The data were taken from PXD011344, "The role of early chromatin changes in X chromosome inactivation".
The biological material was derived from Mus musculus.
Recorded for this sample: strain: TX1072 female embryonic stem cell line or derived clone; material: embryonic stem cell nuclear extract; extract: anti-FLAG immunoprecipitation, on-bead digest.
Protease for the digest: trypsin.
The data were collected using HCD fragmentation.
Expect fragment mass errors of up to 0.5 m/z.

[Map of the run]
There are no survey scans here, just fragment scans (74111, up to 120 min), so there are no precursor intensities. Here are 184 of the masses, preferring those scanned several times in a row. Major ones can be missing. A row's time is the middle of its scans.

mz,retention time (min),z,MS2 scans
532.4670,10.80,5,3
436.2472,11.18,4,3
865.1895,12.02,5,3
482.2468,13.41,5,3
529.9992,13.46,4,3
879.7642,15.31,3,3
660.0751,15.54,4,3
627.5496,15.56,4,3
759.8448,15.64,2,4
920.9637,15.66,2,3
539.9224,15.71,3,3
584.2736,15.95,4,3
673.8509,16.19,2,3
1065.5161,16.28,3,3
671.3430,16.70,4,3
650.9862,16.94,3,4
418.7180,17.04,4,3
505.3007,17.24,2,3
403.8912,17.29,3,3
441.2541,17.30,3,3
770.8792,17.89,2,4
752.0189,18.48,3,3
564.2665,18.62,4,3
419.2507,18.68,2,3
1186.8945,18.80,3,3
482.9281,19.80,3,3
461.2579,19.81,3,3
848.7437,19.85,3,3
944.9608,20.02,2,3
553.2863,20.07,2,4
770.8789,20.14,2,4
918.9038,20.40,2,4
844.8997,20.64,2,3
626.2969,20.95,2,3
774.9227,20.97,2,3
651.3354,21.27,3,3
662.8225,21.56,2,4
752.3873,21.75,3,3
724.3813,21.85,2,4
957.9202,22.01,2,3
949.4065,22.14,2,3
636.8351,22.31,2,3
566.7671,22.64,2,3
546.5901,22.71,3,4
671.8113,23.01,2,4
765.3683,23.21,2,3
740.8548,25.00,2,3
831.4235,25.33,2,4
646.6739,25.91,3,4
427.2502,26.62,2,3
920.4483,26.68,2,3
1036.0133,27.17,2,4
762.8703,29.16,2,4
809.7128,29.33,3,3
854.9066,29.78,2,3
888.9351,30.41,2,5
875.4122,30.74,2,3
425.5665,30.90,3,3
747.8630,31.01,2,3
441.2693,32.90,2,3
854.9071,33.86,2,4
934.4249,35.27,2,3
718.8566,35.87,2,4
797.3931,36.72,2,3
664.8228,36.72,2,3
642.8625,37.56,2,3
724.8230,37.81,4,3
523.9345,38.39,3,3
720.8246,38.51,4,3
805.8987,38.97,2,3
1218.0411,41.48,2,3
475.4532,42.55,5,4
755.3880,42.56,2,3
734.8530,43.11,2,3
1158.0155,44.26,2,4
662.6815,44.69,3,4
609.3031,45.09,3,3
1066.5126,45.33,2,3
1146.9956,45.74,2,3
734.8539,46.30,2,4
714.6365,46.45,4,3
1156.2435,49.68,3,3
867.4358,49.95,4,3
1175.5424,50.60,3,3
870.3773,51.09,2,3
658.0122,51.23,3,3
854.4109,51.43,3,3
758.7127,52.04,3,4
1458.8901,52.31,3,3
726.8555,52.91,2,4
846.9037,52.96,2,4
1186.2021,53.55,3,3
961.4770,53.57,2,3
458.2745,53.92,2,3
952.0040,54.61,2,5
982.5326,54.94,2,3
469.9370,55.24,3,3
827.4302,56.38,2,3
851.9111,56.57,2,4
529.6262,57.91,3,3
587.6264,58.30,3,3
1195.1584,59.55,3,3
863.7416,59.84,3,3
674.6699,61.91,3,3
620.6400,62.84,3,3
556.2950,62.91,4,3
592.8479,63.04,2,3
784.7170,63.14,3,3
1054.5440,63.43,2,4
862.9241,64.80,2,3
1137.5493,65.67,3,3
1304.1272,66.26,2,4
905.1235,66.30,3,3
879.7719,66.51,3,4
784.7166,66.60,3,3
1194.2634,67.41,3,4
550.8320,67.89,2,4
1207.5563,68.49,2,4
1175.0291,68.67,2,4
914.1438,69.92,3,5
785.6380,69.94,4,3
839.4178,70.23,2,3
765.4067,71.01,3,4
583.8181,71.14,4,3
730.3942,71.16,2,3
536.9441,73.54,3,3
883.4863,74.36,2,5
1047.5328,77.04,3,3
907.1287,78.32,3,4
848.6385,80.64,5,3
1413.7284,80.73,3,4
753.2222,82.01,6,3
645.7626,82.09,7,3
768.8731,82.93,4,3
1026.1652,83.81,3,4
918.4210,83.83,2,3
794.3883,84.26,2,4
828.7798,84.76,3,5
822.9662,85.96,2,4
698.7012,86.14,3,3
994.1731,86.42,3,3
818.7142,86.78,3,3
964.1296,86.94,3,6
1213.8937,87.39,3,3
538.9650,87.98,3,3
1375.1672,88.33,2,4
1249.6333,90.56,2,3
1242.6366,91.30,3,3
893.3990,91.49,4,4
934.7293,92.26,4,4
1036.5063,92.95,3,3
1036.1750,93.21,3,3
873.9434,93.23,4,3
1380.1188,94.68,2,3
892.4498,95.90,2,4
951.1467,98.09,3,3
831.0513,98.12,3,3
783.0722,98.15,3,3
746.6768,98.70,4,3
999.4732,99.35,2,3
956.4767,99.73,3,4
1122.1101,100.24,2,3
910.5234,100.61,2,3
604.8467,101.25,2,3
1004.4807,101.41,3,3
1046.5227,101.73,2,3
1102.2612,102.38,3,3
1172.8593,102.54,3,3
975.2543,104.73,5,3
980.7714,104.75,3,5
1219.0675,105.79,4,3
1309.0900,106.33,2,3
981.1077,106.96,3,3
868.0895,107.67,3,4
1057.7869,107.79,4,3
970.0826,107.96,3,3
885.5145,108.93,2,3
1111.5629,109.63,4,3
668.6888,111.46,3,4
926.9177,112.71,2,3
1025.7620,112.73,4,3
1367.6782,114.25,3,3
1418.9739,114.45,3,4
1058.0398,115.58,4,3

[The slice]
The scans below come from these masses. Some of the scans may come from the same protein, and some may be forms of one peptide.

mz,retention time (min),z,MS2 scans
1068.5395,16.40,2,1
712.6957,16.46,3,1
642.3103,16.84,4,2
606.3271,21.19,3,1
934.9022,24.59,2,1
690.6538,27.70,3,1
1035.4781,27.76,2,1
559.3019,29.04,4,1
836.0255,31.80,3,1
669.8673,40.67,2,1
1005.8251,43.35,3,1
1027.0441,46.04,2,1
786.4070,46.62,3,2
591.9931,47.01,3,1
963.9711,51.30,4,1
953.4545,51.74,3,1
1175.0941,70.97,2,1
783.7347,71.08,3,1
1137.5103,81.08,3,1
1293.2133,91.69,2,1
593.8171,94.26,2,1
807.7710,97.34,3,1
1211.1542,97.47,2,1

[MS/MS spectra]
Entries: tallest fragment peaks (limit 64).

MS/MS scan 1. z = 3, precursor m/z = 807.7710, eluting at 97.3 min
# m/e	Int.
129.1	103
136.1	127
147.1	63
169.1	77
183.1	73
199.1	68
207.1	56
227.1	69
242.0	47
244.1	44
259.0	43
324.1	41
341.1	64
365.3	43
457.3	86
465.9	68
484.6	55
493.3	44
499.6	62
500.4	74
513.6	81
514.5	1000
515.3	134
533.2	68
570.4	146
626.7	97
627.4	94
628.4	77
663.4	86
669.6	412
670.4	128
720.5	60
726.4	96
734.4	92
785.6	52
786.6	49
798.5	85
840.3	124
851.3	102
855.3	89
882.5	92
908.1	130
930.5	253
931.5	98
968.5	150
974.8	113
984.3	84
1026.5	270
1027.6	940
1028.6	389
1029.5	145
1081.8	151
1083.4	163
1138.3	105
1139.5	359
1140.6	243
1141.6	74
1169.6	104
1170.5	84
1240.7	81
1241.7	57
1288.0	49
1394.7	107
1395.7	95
Peak annotations: 465.9 y10^2 | 493.3 b6 | 514.5 y11^2 | 570.4 b12^2 | 626.7 b13^2 | 663.4 y7 | 734.4 y8 | 930.5 y10 | 931.5 y10 M+1 | 1026.5 b11 | 1027.6 y11 | 1028.6 y11 M+1 | 1139.5 b12 | 1140.6 b12 M+1 | 1169.6 y13 | 1170.5 y13 M+1 | 1394.7 b15 | 1395.7 b15 M+1
Call: GPPPGSPEPPILLAAPPVASACLGGR
P(correct): 90%
Lower-ranked matches: none

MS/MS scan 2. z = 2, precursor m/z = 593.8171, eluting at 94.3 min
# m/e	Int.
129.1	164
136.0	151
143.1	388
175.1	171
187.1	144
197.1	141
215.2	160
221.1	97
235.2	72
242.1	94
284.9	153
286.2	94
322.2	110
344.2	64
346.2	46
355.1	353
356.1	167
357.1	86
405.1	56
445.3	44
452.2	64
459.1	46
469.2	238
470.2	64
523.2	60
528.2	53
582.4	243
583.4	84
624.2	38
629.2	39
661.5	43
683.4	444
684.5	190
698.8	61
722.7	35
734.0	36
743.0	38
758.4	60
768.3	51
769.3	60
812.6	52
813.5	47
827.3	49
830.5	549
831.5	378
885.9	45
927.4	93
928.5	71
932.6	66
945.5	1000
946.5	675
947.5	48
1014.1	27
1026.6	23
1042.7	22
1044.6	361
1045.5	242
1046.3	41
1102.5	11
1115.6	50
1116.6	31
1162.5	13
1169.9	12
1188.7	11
Peak annotations: 143.1 b2 | 175.1 y1 | 242.1 b3 | 322.2 y2 | 452.2 y3-17 | 469.2 y3 | 470.2 y3 M+1 | 582.4 y4 | 583.4 y4 M+1 | 683.4 y5 | 684.5 y5 M+1 | 812.6 y6-18 | 830.5 y6 | 831.5 y6 M+1 | 927.4 y7-18 | 945.5 y7 | 946.5 y7 M+1 | 1026.6 y8-18 | 1044.6 y8 | 1045.5 y8 M+1 | 1115.6 y9 | 1116.6 y9 M+1
Call: AAVDFTLFFR
P(correct): 99%
Lower-ranked matches: none

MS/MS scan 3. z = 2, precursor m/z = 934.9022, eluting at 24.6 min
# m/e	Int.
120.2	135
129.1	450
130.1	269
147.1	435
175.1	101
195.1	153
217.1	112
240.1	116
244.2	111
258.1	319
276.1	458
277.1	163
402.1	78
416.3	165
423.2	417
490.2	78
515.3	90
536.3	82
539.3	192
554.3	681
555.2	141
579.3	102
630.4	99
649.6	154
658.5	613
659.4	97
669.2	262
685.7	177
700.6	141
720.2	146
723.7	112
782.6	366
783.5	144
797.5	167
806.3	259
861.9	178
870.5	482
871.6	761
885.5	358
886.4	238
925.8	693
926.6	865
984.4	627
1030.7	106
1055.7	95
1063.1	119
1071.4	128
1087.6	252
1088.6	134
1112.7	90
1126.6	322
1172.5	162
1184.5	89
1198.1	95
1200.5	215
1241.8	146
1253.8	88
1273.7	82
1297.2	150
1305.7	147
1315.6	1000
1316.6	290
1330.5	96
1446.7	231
Peak annotations: 120.2 imm(F) | 129.1 a1 | 147.1 y1 | 258.1 a2 | 276.1 y2 | 423.2 y3 | 536.3 y4-18 or b11^2 | 539.3 b5 | 554.3 y4 | 555.2 y4 M+1 | 579.3 b6-17 | 658.5 b13^2 | 797.5 b15^2 | 861.9 b16^2 | 885.5 y7 | 886.4 y7 M+1 | 925.8 precursor-18^2 | 984.4 b10 | 1071.4 b11 | 1087.6 y9 | 1088.6 y9 M+1 | 1172.5 a12 | 1200.5 b12 | 1273.7 y11 | 1315.6 b13 | 1316.6 b13 M+1 | 1330.5 y12 | 1446.7 b14
Call: REGPVGGESDSEDMFEK
P(correct): 99%
Lower-ranked matches: none

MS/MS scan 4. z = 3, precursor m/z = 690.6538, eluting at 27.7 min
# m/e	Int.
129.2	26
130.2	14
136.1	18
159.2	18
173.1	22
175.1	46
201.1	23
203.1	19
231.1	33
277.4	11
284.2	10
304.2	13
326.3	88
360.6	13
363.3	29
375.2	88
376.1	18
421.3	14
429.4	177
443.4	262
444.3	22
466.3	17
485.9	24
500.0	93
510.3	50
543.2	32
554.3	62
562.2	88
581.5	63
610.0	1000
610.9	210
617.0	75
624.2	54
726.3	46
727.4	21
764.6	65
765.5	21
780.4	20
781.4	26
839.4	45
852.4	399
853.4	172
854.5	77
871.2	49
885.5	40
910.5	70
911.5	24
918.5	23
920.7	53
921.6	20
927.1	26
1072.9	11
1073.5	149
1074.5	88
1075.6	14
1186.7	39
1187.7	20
Peak annotations: 159.2 imm(W) | 173.1 a2 | 175.1 y1 | 201.1 b2 | 363.3 y3 | 375.2 y6^2 | 543.2 b5 | 562.2 y14^3 | 610.0 y10^2 | 764.6 y13^2 | 852.4 b8 | 853.4 b8 M+1 | 918.5 y8-17
Call: AEADRPPDPWADRTEMGR
P(correct): 90%
Lower-ranked matches: none

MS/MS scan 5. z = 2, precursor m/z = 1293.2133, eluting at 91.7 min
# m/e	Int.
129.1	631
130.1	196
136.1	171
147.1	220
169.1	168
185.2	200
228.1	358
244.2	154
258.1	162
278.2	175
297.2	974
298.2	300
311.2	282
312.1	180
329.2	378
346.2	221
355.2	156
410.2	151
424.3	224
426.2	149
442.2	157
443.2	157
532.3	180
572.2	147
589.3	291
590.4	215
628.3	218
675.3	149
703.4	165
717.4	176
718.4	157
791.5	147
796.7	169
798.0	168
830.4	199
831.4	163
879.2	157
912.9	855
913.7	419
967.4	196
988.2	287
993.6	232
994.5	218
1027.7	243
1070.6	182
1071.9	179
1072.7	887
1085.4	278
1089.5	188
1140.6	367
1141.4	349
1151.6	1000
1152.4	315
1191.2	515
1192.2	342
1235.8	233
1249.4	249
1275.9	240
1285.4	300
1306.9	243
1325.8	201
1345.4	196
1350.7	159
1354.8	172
Peak annotations: 129.1 y1-18 | 136.1 imm(Y) | 147.1 y1 | 228.1 b2 | 258.1 y2-17 | 311.2 b3-18 | 329.2 b3 | 346.2 y3 | 424.3 b4-18 | 442.2 b4 | 532.3 y4 | 572.2 y5-17 | 589.3 y5 | 717.4 y6 | 796.7 y14^2 or b16^2 | 830.4 y7 | 988.2 y18^2 | 993.6 b10 or y8 | 1235.8 y10
Call: VQTLPAKPSAATLALEYLQGWAQK as its M+1 isotope
P(correct): 99%
Lower-ranked matches: none

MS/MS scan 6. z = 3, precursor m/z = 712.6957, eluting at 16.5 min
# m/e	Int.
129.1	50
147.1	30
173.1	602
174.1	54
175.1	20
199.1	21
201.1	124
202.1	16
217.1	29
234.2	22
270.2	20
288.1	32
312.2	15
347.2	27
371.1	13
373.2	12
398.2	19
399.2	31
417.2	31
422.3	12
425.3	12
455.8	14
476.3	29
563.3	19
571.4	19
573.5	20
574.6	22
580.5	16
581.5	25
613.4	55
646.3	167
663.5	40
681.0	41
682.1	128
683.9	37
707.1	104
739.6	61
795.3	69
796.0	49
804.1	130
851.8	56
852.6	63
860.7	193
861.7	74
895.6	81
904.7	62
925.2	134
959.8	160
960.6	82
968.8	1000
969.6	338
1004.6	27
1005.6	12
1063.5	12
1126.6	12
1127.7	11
Peak annotations: 129.1 y1-18 | 147.1 y1 | 173.1 a2 | 201.1 b2 | 217.1 y2-17 | 234.2 y2 | 270.2 b3-18 | 288.1 b3 | 347.2 y3 | 399.2 b4-18 | 417.2 b4 | 476.3 y4 | 646.3 b11-18^2 or y16^3 | 682.1 y11^2 | 683.9 y17^3 | 707.1 precursor-18^3 | 739.6 y12^2 | 804.1 y13^2 | 860.7 y14^2 | 895.6 b15^2 | 925.2 y15^2 | 959.8 y16-18^2 | 968.8 y16^2
Call: SISEIEDHNRQLTHELSK
P(correct): 99%
Lower-ranked matches: none

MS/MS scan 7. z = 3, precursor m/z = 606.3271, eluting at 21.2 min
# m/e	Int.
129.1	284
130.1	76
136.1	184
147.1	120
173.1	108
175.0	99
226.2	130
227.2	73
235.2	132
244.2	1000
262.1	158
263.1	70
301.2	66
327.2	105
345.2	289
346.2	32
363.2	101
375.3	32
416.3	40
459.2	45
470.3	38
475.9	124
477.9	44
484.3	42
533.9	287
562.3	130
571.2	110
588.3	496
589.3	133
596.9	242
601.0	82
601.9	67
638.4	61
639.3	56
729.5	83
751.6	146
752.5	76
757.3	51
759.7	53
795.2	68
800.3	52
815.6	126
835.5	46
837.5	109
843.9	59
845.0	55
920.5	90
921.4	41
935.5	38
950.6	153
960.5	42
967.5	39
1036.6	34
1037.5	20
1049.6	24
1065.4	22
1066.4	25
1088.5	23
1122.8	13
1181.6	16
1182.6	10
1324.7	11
Peak annotations: 129.1 y1-18 | 147.1 y1 | 226.2 y2-18 | 244.2 y2 | 301.2 y3 | 470.3 b5 | 484.3 y5-17 | 562.3 y12^2 | 759.7 y16^2 | 920.5 y10-17 | 921.4 y10-17 M+1 | 960.5 b10-17 | 1065.4 y11 | 1122.8 y12
Call: QGNIGPQGKPGPKGEAGPK
P(correct): 90%
Lower-ranked matches: none

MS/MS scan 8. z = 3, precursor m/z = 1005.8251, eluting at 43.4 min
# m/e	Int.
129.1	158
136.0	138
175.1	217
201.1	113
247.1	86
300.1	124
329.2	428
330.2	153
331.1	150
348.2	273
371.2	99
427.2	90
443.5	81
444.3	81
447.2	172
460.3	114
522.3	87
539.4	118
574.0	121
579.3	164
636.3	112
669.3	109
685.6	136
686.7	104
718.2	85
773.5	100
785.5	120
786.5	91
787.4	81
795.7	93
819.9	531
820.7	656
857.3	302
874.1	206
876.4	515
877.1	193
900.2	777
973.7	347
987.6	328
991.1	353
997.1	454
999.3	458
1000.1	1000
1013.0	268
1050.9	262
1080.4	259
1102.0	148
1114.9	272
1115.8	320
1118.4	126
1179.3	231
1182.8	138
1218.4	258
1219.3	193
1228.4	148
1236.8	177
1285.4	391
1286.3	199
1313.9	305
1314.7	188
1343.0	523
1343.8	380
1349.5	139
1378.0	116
Peak annotations: 175.1 y1 | 300.1 b3-18 | 371.2 b4-18 | 460.3 y3 | 669.3 y5-17 | 773.5 y6 | 857.3 y23^3 | 876.4 y24^3 | 1000.1 y18^2 | 1050.9 y19^2 | 1114.9 y20^2 | 1179.3 y21^2 | 1236.8 y22^2 | 1285.4 y23^2 | 1313.9 y24^2 | 1343.0 b26^2 | 1349.5 y25^2
Call: TSEAGPDKETASTLVQEASPELSPEERR as its M+1 isotope
P(correct): 99%
Lower-ranked matches: none

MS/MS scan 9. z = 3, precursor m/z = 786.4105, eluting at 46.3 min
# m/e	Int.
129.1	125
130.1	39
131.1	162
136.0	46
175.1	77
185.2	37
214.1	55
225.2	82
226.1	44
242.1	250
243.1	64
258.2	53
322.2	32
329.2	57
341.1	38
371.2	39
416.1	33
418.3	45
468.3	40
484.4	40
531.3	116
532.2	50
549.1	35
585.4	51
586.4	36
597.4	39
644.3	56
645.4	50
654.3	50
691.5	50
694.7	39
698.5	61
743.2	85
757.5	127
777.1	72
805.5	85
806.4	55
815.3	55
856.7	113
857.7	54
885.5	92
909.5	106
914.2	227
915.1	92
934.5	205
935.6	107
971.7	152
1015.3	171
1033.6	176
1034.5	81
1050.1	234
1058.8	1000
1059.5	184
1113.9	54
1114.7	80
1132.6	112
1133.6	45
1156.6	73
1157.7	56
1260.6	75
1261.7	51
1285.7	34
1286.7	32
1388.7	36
Peak annotations: 175.1 y1 | 214.1 a2 | 225.2 b2-17 | 242.1 b2 | 322.2 y2 | 329.2 b3 | 418.3 y3-17 | 531.3 b5 | 532.2 b5 M+1 | 691.5 y5 | 777.1 b15^2 | 805.5 y6 | 806.4 y6 M+1 | 885.5 y15^2 | 914.2 y16^2 | 934.5 y7 | 935.6 y7 M+1 | 971.7 y17^2 | 1015.3 y18^2 | 1033.6 y8 | 1034.5 y8 M+1 | 1058.8 y19^2 | 1114.7 y9-18 | 1132.6 y9 | 1133.6 y9 M+1 | 1260.6 y10 | 1261.7 y10 M+1 | 1388.7 y11
Call: LQSSDGGPLNKQVVENQQLFR
P(correct): 99%
Lower-ranked matches: none

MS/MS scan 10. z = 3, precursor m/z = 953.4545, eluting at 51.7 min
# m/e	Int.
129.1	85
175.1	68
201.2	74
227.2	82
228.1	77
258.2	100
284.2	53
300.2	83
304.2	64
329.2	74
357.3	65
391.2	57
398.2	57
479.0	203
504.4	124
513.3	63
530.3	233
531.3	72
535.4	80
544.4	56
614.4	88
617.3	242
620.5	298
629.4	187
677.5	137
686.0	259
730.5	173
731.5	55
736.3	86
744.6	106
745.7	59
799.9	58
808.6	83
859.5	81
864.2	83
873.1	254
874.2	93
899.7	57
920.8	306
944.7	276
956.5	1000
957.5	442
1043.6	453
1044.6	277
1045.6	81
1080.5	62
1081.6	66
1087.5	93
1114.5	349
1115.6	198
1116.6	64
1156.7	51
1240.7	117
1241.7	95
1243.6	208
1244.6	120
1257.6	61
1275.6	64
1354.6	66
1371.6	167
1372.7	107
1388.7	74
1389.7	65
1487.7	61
Peak annotations: 175.1 y1 | 300.2 b3-18 or y5-18^2 | 304.2 y2 | 479.0 y8^2 | 530.3 y4 | 531.3 y4 M+1 | 544.4 b11^2 | 617.3 y5 | 629.4 b13-18^2 | 686.0 b14-18^2 | 730.5 y6 | 731.5 y6 M+1 | 744.6 b15^2 | 808.6 b16^2 | 859.5 y7 | 873.1 b17^2 | 956.5 y8 | 957.5 y8 M+1 | 1043.6 y9 | 1044.6 y9 M+1 | 1087.5 b11 | 1114.5 y10 | 1115.6 y10 M+1 | 1243.6 y11 | 1244.6 y11 M+1 | 1257.6 b13-18 | 1275.6 b13 | 1354.6 y12-17 | 1371.6 y12 | 1372.7 y12 M+1 | 1388.7 b14 | 1389.7 b14 M+1 | 1487.7 b15
Call: TSEAGPDKETASTLVQEASPELSPEER
P(correct): 99%
Lower-ranked matches: none

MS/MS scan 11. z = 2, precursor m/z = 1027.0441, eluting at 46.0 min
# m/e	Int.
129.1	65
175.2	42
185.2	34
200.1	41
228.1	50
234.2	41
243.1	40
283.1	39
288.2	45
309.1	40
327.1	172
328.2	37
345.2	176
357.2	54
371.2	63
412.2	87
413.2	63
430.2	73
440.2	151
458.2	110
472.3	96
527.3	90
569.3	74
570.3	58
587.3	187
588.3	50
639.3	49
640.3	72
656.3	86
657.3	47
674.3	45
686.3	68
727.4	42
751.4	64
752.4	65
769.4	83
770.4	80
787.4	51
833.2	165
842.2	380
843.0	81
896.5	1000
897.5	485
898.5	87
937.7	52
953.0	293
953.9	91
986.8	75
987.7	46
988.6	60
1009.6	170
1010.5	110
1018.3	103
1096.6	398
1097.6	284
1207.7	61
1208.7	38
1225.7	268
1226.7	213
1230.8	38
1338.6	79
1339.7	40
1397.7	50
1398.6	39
Peak annotations: 129.1 a2 | 175.2 y1 | 283.1 a4 | 288.2 y2 | 412.2 y4-18 | 430.2 y4 | 587.3 y12^2 | 639.3 b7 | 752.4 b8 | 842.2 y8 | 843.0 y8 M+1 | 937.7 b10
Call: GVPGDRGIKGESGLPDSAALR as its M+1 isotope
P(correct): 55%
Lower-ranked matches: GASGGQTFHSLLTASLPPRR - 5%; something unlisted - 40%
The evidence is split between these peptides.

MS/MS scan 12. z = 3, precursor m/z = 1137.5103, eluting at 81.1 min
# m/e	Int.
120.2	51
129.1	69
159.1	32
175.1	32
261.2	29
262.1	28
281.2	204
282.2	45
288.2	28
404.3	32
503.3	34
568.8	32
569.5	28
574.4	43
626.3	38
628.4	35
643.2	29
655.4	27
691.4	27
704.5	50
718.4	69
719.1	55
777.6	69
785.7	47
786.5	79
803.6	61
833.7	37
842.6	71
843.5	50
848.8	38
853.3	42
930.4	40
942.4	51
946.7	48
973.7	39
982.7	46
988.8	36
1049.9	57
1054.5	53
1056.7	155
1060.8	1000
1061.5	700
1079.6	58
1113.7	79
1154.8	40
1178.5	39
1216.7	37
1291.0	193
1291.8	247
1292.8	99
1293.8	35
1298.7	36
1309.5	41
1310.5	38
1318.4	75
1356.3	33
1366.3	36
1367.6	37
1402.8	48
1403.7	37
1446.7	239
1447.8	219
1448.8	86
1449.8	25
Peak annotations: none
Call: no peptide assigned

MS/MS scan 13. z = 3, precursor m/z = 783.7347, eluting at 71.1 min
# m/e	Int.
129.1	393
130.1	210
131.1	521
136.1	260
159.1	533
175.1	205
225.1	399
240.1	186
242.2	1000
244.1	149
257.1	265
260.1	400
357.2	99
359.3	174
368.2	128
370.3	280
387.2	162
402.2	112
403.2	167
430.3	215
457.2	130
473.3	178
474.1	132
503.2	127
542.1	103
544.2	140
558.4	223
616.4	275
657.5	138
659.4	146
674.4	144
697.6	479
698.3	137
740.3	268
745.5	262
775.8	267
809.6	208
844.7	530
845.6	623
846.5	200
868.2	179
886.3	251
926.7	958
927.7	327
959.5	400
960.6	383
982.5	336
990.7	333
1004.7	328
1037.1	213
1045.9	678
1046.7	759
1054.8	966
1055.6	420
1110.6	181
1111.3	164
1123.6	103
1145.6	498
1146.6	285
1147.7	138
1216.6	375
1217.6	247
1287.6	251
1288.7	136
Peak annotations: 129.1 y1-18 | 136.1 imm(Y) | 159.1 imm(W) | 225.1 b2-17 | 242.2 b2 | 260.1 y2 | 359.3 y3 | 370.3 b3 | 430.3 y4 | 558.4 b10-18^2 | 616.4 y5 | 745.5 y6 | 809.6 y14^2 | 844.7 y7 or y15^2 | 926.7 y16^2 | 959.5 y8 | 990.7 y17^2 | 1045.9 b18^2 | 1054.8 y18^2 | 1145.6 y9 | 1146.6 y9 M+1 | 1216.6 y10 | 1217.6 y10 M+1 | 1287.6 y11 | 1288.7 y11 M+1
Call: LQQQYASDKAAWDVEWAVLK
P(correct): 99%
Lower-ranked matches: none

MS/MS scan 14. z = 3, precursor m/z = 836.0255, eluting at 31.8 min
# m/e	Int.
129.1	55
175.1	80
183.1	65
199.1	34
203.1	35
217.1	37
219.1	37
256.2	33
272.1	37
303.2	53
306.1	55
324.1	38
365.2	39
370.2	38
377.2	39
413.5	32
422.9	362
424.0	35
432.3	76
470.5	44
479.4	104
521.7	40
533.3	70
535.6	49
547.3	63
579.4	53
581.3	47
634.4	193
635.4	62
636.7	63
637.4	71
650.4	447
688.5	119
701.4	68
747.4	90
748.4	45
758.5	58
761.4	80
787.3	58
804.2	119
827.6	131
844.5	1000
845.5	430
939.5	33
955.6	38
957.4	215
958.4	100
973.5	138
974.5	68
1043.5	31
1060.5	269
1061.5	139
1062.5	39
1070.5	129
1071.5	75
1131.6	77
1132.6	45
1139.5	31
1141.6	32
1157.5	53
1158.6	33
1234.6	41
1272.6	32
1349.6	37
Peak annotations: 175.1 y1 | 183.1 b3^2 | 303.2 y2 | 365.2 b3 | 422.9 y7^2 | 432.3 y3 | 479.4 b9^2 | 547.3 y4 | 579.4 b11^2 | 581.3 b5 | 634.4 y5 | 635.4 y5 M+1 | 650.4 b6-18 | 688.5 b13^2 | 747.4 y6 | 748.4 y6 M+1 | 827.6 y7-17 | 844.5 y7 | 845.5 y7 M+1 | 939.5 b9-18 | 955.6 y8-18 | 957.4 b9 | 958.4 b9 M+1 | 973.5 y8 | 974.5 y8 M+1 | 1043.5 y9-17 | 1060.5 y9 | 1061.5 y9 M+1 | 1070.5 b10 | 1131.6 y10 | 1132.6 y10 M+1 | 1139.5 b11-18 | 1157.5 b11 | 1158.6 b11 M+1 | 1234.6 y11 | 1272.6 b12 | 1349.6 y12
Call: INHTDSSSDLSDCASEPLSDEQR
P(correct): 99%
Lower-ranked matches: none

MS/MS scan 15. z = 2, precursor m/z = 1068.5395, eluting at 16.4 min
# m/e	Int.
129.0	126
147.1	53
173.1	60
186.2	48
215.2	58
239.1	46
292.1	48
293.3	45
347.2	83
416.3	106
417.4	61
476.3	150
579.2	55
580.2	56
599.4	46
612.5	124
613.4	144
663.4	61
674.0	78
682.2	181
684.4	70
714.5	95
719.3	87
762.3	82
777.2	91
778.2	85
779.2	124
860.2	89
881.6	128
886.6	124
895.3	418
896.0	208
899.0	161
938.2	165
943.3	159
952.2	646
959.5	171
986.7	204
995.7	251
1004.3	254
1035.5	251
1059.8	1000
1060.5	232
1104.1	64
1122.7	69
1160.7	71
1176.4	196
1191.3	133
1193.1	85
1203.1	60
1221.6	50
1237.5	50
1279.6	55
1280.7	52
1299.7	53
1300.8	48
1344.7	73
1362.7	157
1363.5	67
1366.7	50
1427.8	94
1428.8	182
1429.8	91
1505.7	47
The same neutral mass as scan 6, in a different charge state and at about the same time. Shared peaks include scan 6's b15^2, y1, y3, y4 and y11^2.
Peak annotations: 129.0 y1-18 | 147.1 y1 | 173.1 a2 | 347.2 y3 | 476.3 y4 | 613.4 y5 | 682.2 y11^2 | 714.5 y6 | 895.3 b15^2 | 952.2 b16^2 | 959.5 y16-18^2 | 995.7 b17^2 | 1059.8 precursor-18^2 | 1344.7 y11-18 | 1362.7 y11 | 1505.7 b13-18
Call: SISEIEDHNRQLTHELSK
P(correct): 90%
Lower-ranked matches: none

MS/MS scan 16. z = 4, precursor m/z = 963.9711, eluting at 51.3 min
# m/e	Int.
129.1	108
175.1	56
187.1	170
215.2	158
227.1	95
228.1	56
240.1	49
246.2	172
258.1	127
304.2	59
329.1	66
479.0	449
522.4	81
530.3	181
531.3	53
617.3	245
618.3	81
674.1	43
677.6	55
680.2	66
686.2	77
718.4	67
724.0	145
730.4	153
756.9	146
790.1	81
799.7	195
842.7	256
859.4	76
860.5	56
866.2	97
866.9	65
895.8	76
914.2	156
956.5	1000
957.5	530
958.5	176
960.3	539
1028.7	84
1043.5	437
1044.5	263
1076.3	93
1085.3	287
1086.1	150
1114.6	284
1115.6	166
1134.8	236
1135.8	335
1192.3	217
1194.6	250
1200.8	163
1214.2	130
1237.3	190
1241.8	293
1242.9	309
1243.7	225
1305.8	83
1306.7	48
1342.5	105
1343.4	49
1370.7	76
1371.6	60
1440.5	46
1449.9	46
Compared with scan 10, the neutral mass is about 994.51 Da heavier. The peaks in common include scan 10's y5, y6, y7, y8, y8^2, y9, y10 and y11. Shifted by that mass, divided by the ion's charge: scan 10's b15^2 to 1241.8 (b24^2 here), b16^2 to 1305.8 (b25^2 here).
Peak annotations: 175.1 y1 | 187.1 a2 | 215.2 b2 | 304.2 y2 | 479.0 y8^2 | 522.4 y9^2 | 530.3 y4 | 531.3 y4 M+1 | 617.3 y5 | 618.3 y5 M+1 | 686.2 y12^2 | 724.0 b21^3 | 730.4 y6 | 859.4 y7 | 956.5 y8 | 957.5 y8 M+1 | 1043.5 y9 | 1044.5 y9 M+1 | 1076.3 b21-18^2 | 1085.3 b21^2 | 1114.6 y10 | 1115.6 y10 M+1 | 1135.8 b22^2 | 1192.3 b23^2 | 1241.8 b24^2 | 1243.7 y11 | 1305.8 b25^2 | 1440.5 b28-18^2
Call: ITPAEETPRTSEAGPDKETASTLVQEASPELSPEER
P(correct): 90%
Lower-ranked matches: none

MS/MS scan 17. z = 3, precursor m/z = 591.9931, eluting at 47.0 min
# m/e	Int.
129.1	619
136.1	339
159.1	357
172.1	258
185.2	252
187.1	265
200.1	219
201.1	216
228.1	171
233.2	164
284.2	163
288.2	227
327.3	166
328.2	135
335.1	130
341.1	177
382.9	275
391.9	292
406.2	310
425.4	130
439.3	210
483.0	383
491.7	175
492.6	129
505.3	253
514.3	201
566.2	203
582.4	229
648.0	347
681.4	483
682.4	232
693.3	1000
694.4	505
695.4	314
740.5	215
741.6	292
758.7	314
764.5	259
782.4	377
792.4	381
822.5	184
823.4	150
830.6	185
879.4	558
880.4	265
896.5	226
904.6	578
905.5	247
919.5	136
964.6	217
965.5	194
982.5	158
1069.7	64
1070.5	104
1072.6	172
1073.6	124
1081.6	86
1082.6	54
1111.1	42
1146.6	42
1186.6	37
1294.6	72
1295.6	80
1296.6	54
Peak annotations: 159.1 b2 | 335.1 y3 | 341.1 b7^2 | 391.9 b8^2 | 406.2 y4 | 439.3 b9-18^2 | 483.0 b10-18^2 | 491.7 b10^2 | 505.3 y5 | 582.4 b6 | 681.4 b7 | 682.4 b7 M+1 | 693.3 y7 | 694.4 y7 M+1 | 764.5 b8-18 | 782.4 b8 | 792.4 y8 | 879.4 y9 | 880.4 y9 M+1 | 964.6 b10-18 | 982.5 b10 | 1081.6 b11 | 1082.6 b11 M+1
Call: ASRVPAVTLSVTSVAGCR
P(correct): 99%
Lower-ranked matches: none

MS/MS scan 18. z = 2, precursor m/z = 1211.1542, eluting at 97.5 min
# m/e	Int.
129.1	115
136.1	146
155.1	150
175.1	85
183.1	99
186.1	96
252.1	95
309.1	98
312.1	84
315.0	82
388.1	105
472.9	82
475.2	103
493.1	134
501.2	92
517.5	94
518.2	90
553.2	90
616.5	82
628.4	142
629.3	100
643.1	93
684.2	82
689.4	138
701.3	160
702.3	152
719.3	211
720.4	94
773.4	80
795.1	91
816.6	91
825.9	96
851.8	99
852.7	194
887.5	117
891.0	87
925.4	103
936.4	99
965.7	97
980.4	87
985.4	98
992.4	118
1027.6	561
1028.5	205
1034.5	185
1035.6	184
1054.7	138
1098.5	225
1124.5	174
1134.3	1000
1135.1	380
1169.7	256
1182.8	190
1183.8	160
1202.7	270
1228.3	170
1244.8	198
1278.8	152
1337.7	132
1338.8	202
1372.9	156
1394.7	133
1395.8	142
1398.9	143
The same neutral mass as scan 1, in a different charge state and at about the same time. Shared peaks include scan 1's b6, b15, y11 and y13.
Peak annotations: 155.1 b2 | 175.1 y1 | 252.1 b3 | 388.1 b5-18 | 475.2 b6-18 | 493.1 b6 | 701.3 b8-18 | 719.3 b8 | 720.4 b8 M+1 | 1027.6 y11 | 1028.5 y11 M+1 | 1098.5 y12 | 1134.3 y24^2 | 1169.7 y13 | 1182.8 y25^2 | 1394.7 b15 | 1395.8 y15
Call: GPPPGSPEPPILLAAPPVASACLGGR
P(correct): 90%
Lower-ranked matches: none

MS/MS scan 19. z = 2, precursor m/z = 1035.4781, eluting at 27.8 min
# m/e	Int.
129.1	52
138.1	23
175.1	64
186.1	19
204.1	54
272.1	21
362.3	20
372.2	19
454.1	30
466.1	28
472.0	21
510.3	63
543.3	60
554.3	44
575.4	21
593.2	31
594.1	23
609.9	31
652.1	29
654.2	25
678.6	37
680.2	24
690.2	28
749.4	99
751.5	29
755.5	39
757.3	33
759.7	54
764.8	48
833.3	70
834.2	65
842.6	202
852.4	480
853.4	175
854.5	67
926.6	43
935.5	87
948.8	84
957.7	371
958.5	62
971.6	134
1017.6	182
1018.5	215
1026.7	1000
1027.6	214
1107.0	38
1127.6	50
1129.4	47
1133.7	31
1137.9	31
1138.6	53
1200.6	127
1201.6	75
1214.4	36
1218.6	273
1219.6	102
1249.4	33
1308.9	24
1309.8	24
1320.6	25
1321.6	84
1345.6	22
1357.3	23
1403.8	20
The same neutral mass as scan 4, in a different charge state and at about the same time. Shared peaks include scan 4's b5, b8, y1 and y10^2.
Peak annotations: 175.1 y1 | 272.1 b3 | 543.3 b5 | 593.2 y5 | 609.9 y10^2 | 749.4 y6 | 842.6 y14^2 | 852.4 b8 | 853.4 b8 M+1 | 935.5 y8 | 948.8 b17^2 | 1026.7 precursor-18^2 | 1200.6 y10-18 | 1218.6 y10 | 1219.6 y10 M+1 | 1321.6 b12
Call: AEADRPPDPWADRTEMGR
P(correct): 99%
Lower-ranked matches: none

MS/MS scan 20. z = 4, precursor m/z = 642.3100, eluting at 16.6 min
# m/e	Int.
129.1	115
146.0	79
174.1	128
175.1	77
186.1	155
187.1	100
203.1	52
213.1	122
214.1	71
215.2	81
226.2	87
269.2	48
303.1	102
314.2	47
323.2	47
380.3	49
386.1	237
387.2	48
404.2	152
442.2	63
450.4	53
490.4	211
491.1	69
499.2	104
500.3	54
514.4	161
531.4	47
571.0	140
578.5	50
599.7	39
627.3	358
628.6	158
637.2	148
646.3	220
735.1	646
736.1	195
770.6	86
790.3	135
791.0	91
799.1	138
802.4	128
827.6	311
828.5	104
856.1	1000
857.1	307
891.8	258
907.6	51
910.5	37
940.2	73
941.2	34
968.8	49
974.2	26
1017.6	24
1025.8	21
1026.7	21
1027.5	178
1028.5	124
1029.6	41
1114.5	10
Peak annotations: 146.0 a1 | 174.1 b1 | 303.1 b2 | 386.1 b3-18 | 387.2 b3-18 M+1 | 404.2 b3 | 490.4 y13^3 | 499.2 b4-18 | 514.4 y9^2 or b11^2 | 571.0 y17^3 | 578.5 y10^2 | 627.3 y19^3 | 646.3 y20^3 | 735.1 y13^2 | 770.6 y14^2 or b16^2 | 799.1 y15^2 | 802.4 y7 | 827.6 y16^2 | 856.1 y17^2 | 891.8 y18^2 | 940.2 y19^2 | 1025.8 y21^2 | 1027.5 y9 | 1028.5 y9 M+1
Call: [Acetyl]-METLNGPAGGGAPDTKPQPAGQHHR
P(correct): 99%
Lower-ranked matches: none

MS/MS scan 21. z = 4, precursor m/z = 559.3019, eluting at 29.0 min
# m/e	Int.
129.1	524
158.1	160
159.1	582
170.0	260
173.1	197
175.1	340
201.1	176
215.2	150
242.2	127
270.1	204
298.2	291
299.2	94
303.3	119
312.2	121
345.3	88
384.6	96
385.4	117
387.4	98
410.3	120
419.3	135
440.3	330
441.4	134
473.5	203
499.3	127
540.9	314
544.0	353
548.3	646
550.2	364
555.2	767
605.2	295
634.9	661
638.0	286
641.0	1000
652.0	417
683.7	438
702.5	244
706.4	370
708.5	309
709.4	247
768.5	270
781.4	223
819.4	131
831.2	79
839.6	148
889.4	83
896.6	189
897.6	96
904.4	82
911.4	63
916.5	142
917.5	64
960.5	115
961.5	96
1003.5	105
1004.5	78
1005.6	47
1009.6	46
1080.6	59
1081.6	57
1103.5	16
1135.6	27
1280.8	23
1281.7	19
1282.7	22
Peak annotations: 158.1 b2^2 or y1-17 | 159.1 imm(W) | 175.1 y1 | 298.2 b2-17 | 303.3 y2 | 440.3 y3 | 441.4 y3 M+1 | 473.5 y12^3 | 540.9 y9^2 | 555.2 precursor-18^4 | 641.0 y11^2 or y16^3 | 683.7 y17^3 | 768.5 y6 | 839.6 y14^2 | 889.4 b15-17^2 or b15-18^2 | 896.6 y7 | 897.6 y7 M+1 | 960.5 y16^2 | 1009.6 y8 | 1080.6 y9 | 1280.8 y11 | 1281.7 y11 M+1
Call: WKELEMHSLALQNTLHKR
P(correct): 99%
Lower-ranked matches: none

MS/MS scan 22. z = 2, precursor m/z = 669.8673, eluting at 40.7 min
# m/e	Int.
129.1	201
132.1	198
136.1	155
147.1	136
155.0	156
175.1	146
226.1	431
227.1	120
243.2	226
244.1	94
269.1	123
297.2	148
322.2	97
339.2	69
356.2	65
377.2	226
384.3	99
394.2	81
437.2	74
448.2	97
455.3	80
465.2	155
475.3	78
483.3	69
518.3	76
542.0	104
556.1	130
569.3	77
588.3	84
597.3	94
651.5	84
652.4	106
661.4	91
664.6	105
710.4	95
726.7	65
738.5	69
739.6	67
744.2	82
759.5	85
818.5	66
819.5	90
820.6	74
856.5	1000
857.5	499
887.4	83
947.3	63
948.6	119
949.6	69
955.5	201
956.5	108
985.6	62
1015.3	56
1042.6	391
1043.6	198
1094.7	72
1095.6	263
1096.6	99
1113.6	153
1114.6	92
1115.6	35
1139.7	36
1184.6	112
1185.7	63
Peak annotations: 129.1 y1-18 | 147.1 y1 | 155.0 b2 | 226.1 b3 | 243.2 y2-17 | 269.1 a4 | 297.2 b4 | 356.2 a5 | 384.3 b5 | 455.3 a6 | 465.2 b6-18 | 483.3 b6 | 518.3 y4 | 759.5 y6 | 856.5 y7 | 857.5 y7 M+1 | 955.5 y8 | 956.5 y8 M+1 | 1042.6 y9 | 1043.6 y9 M+1 | 1095.6 y10-18 | 1113.6 y10 | 1114.6 y10 M+1 | 1184.6 y11 | 1185.7 y11 M+1
Call: GPAASVPLQEELK
P(correct): 99%
Lower-ranked matches: none

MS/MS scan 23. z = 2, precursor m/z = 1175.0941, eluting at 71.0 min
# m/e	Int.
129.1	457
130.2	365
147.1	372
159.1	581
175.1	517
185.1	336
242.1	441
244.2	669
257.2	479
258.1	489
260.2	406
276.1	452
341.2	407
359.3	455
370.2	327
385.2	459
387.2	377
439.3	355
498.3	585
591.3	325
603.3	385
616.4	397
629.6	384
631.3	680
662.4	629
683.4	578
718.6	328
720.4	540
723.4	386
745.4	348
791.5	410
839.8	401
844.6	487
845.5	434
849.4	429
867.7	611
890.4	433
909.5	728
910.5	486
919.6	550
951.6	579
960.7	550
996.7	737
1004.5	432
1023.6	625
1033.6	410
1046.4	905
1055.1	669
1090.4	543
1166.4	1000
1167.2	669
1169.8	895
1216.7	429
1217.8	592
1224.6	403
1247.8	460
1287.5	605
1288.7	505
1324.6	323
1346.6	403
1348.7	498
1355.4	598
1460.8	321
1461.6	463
The same neutral mass as scan 13, at another charge and at about the same time. Recurring here: scan 13's b2, b3, y2, y3, y5, y6, y10 and y11.
Peak annotations: 129.1 y1-18 | 147.1 y1 | 159.1 imm(W) | 242.1 b2 | 260.2 y2 | 341.2 y3-18 | 359.3 y3 | 370.2 b3 | 498.3 b4 | 616.4 y5 | 745.4 y6 | 844.6 y7 | 1166.4 precursor-18^2 | 1216.7 y10 | 1287.5 y11
Call: LQQQYASDKAAWDVEWAVLK
P(correct): 99%
Lower-ranked matches: none

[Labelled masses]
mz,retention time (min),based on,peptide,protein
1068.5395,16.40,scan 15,SISEIEDHNRQLTHELSK,Mtcl1
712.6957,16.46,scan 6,SISEIEDHNRQLTHELSK,Mtcl1
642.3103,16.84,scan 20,[Acetyl]-METLNGPAGGGAPDTKPQPAGQHHR,Mtcl1
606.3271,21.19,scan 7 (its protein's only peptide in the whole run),QGNIGPQGKPGPKGEAGPK,Sftpd (rests on one peptide)
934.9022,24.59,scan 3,REGPVGGESDSEDMFEK,Mtcl1
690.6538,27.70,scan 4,AEADRPPDPWADRTEMGR,Mtcl1
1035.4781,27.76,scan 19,AEADRPPDPWADRTEMGR,Mtcl1
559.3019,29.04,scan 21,WKELEMHSLALQNTLHKR,Mtcl1
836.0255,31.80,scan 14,INHTDSSSDLSDCASEPLSDEQR,Mtcl1
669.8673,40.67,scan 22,GPAASVPLQEELK,Mtcl1
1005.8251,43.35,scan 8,TSEAGPDKETASTLVQEASPELSPEERR as its M+1 isotope,Chlsn
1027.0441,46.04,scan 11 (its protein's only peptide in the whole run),GVPGDRGIKGESGLPDSAALR as its M+1 isotope (uncertain),"Sftpd, if the peptide is right (rests on one peptide)"
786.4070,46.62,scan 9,LQSSDGGPLNKQVVENQQLFR,Mtcl1
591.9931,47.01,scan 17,ASRVPAVTLSVTSVAGCR,Mtcl1
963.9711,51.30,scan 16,ITPAEETPRTSEAGPDKETASTLVQEASPELSPEER,Chlsn
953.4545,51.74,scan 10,TSEAGPDKETASTLVQEASPELSPEER,Chlsn
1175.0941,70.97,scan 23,LQQQYASDKAAWDVEWAVLK,Mtcl1
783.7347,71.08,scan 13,LQQQYASDKAAWDVEWAVLK,Mtcl1
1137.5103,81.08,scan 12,unassigned,-
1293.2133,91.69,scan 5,VQTLPAKPSAATLALEYLQGWAQK as its M+1 isotope,Chlsn
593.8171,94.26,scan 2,AAVDFTLFFR,Ptpn13
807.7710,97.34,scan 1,GPPPGSPEPPILLAAPPVASACLGGR,Mtcl1
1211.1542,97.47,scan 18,GPPPGSPEPPILLAAPPVASACLGGR,Mtcl1

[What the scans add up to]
- Scans 1, 3, 4, 6, 9, 13, 14, 15, 17, 18, 19, 20, 21, 22 and 23: 11 peptides of Microtubule cross-linking factor 1 (Mtcl1, Q3UHU5). These scans cover residues 1-25, 177-217, 250-275, 643-660, 679-691, 760-776, 991-1008, 1112-1132, 1155-1174 and 1429-1446 of its 1945 residues.
- Scans 5, 8, 10 and 16: 4 peptides of Cholesin (Chlsn, Q9CXL3). These scans cover residues 21-57 and 88-111 of its 195 residues.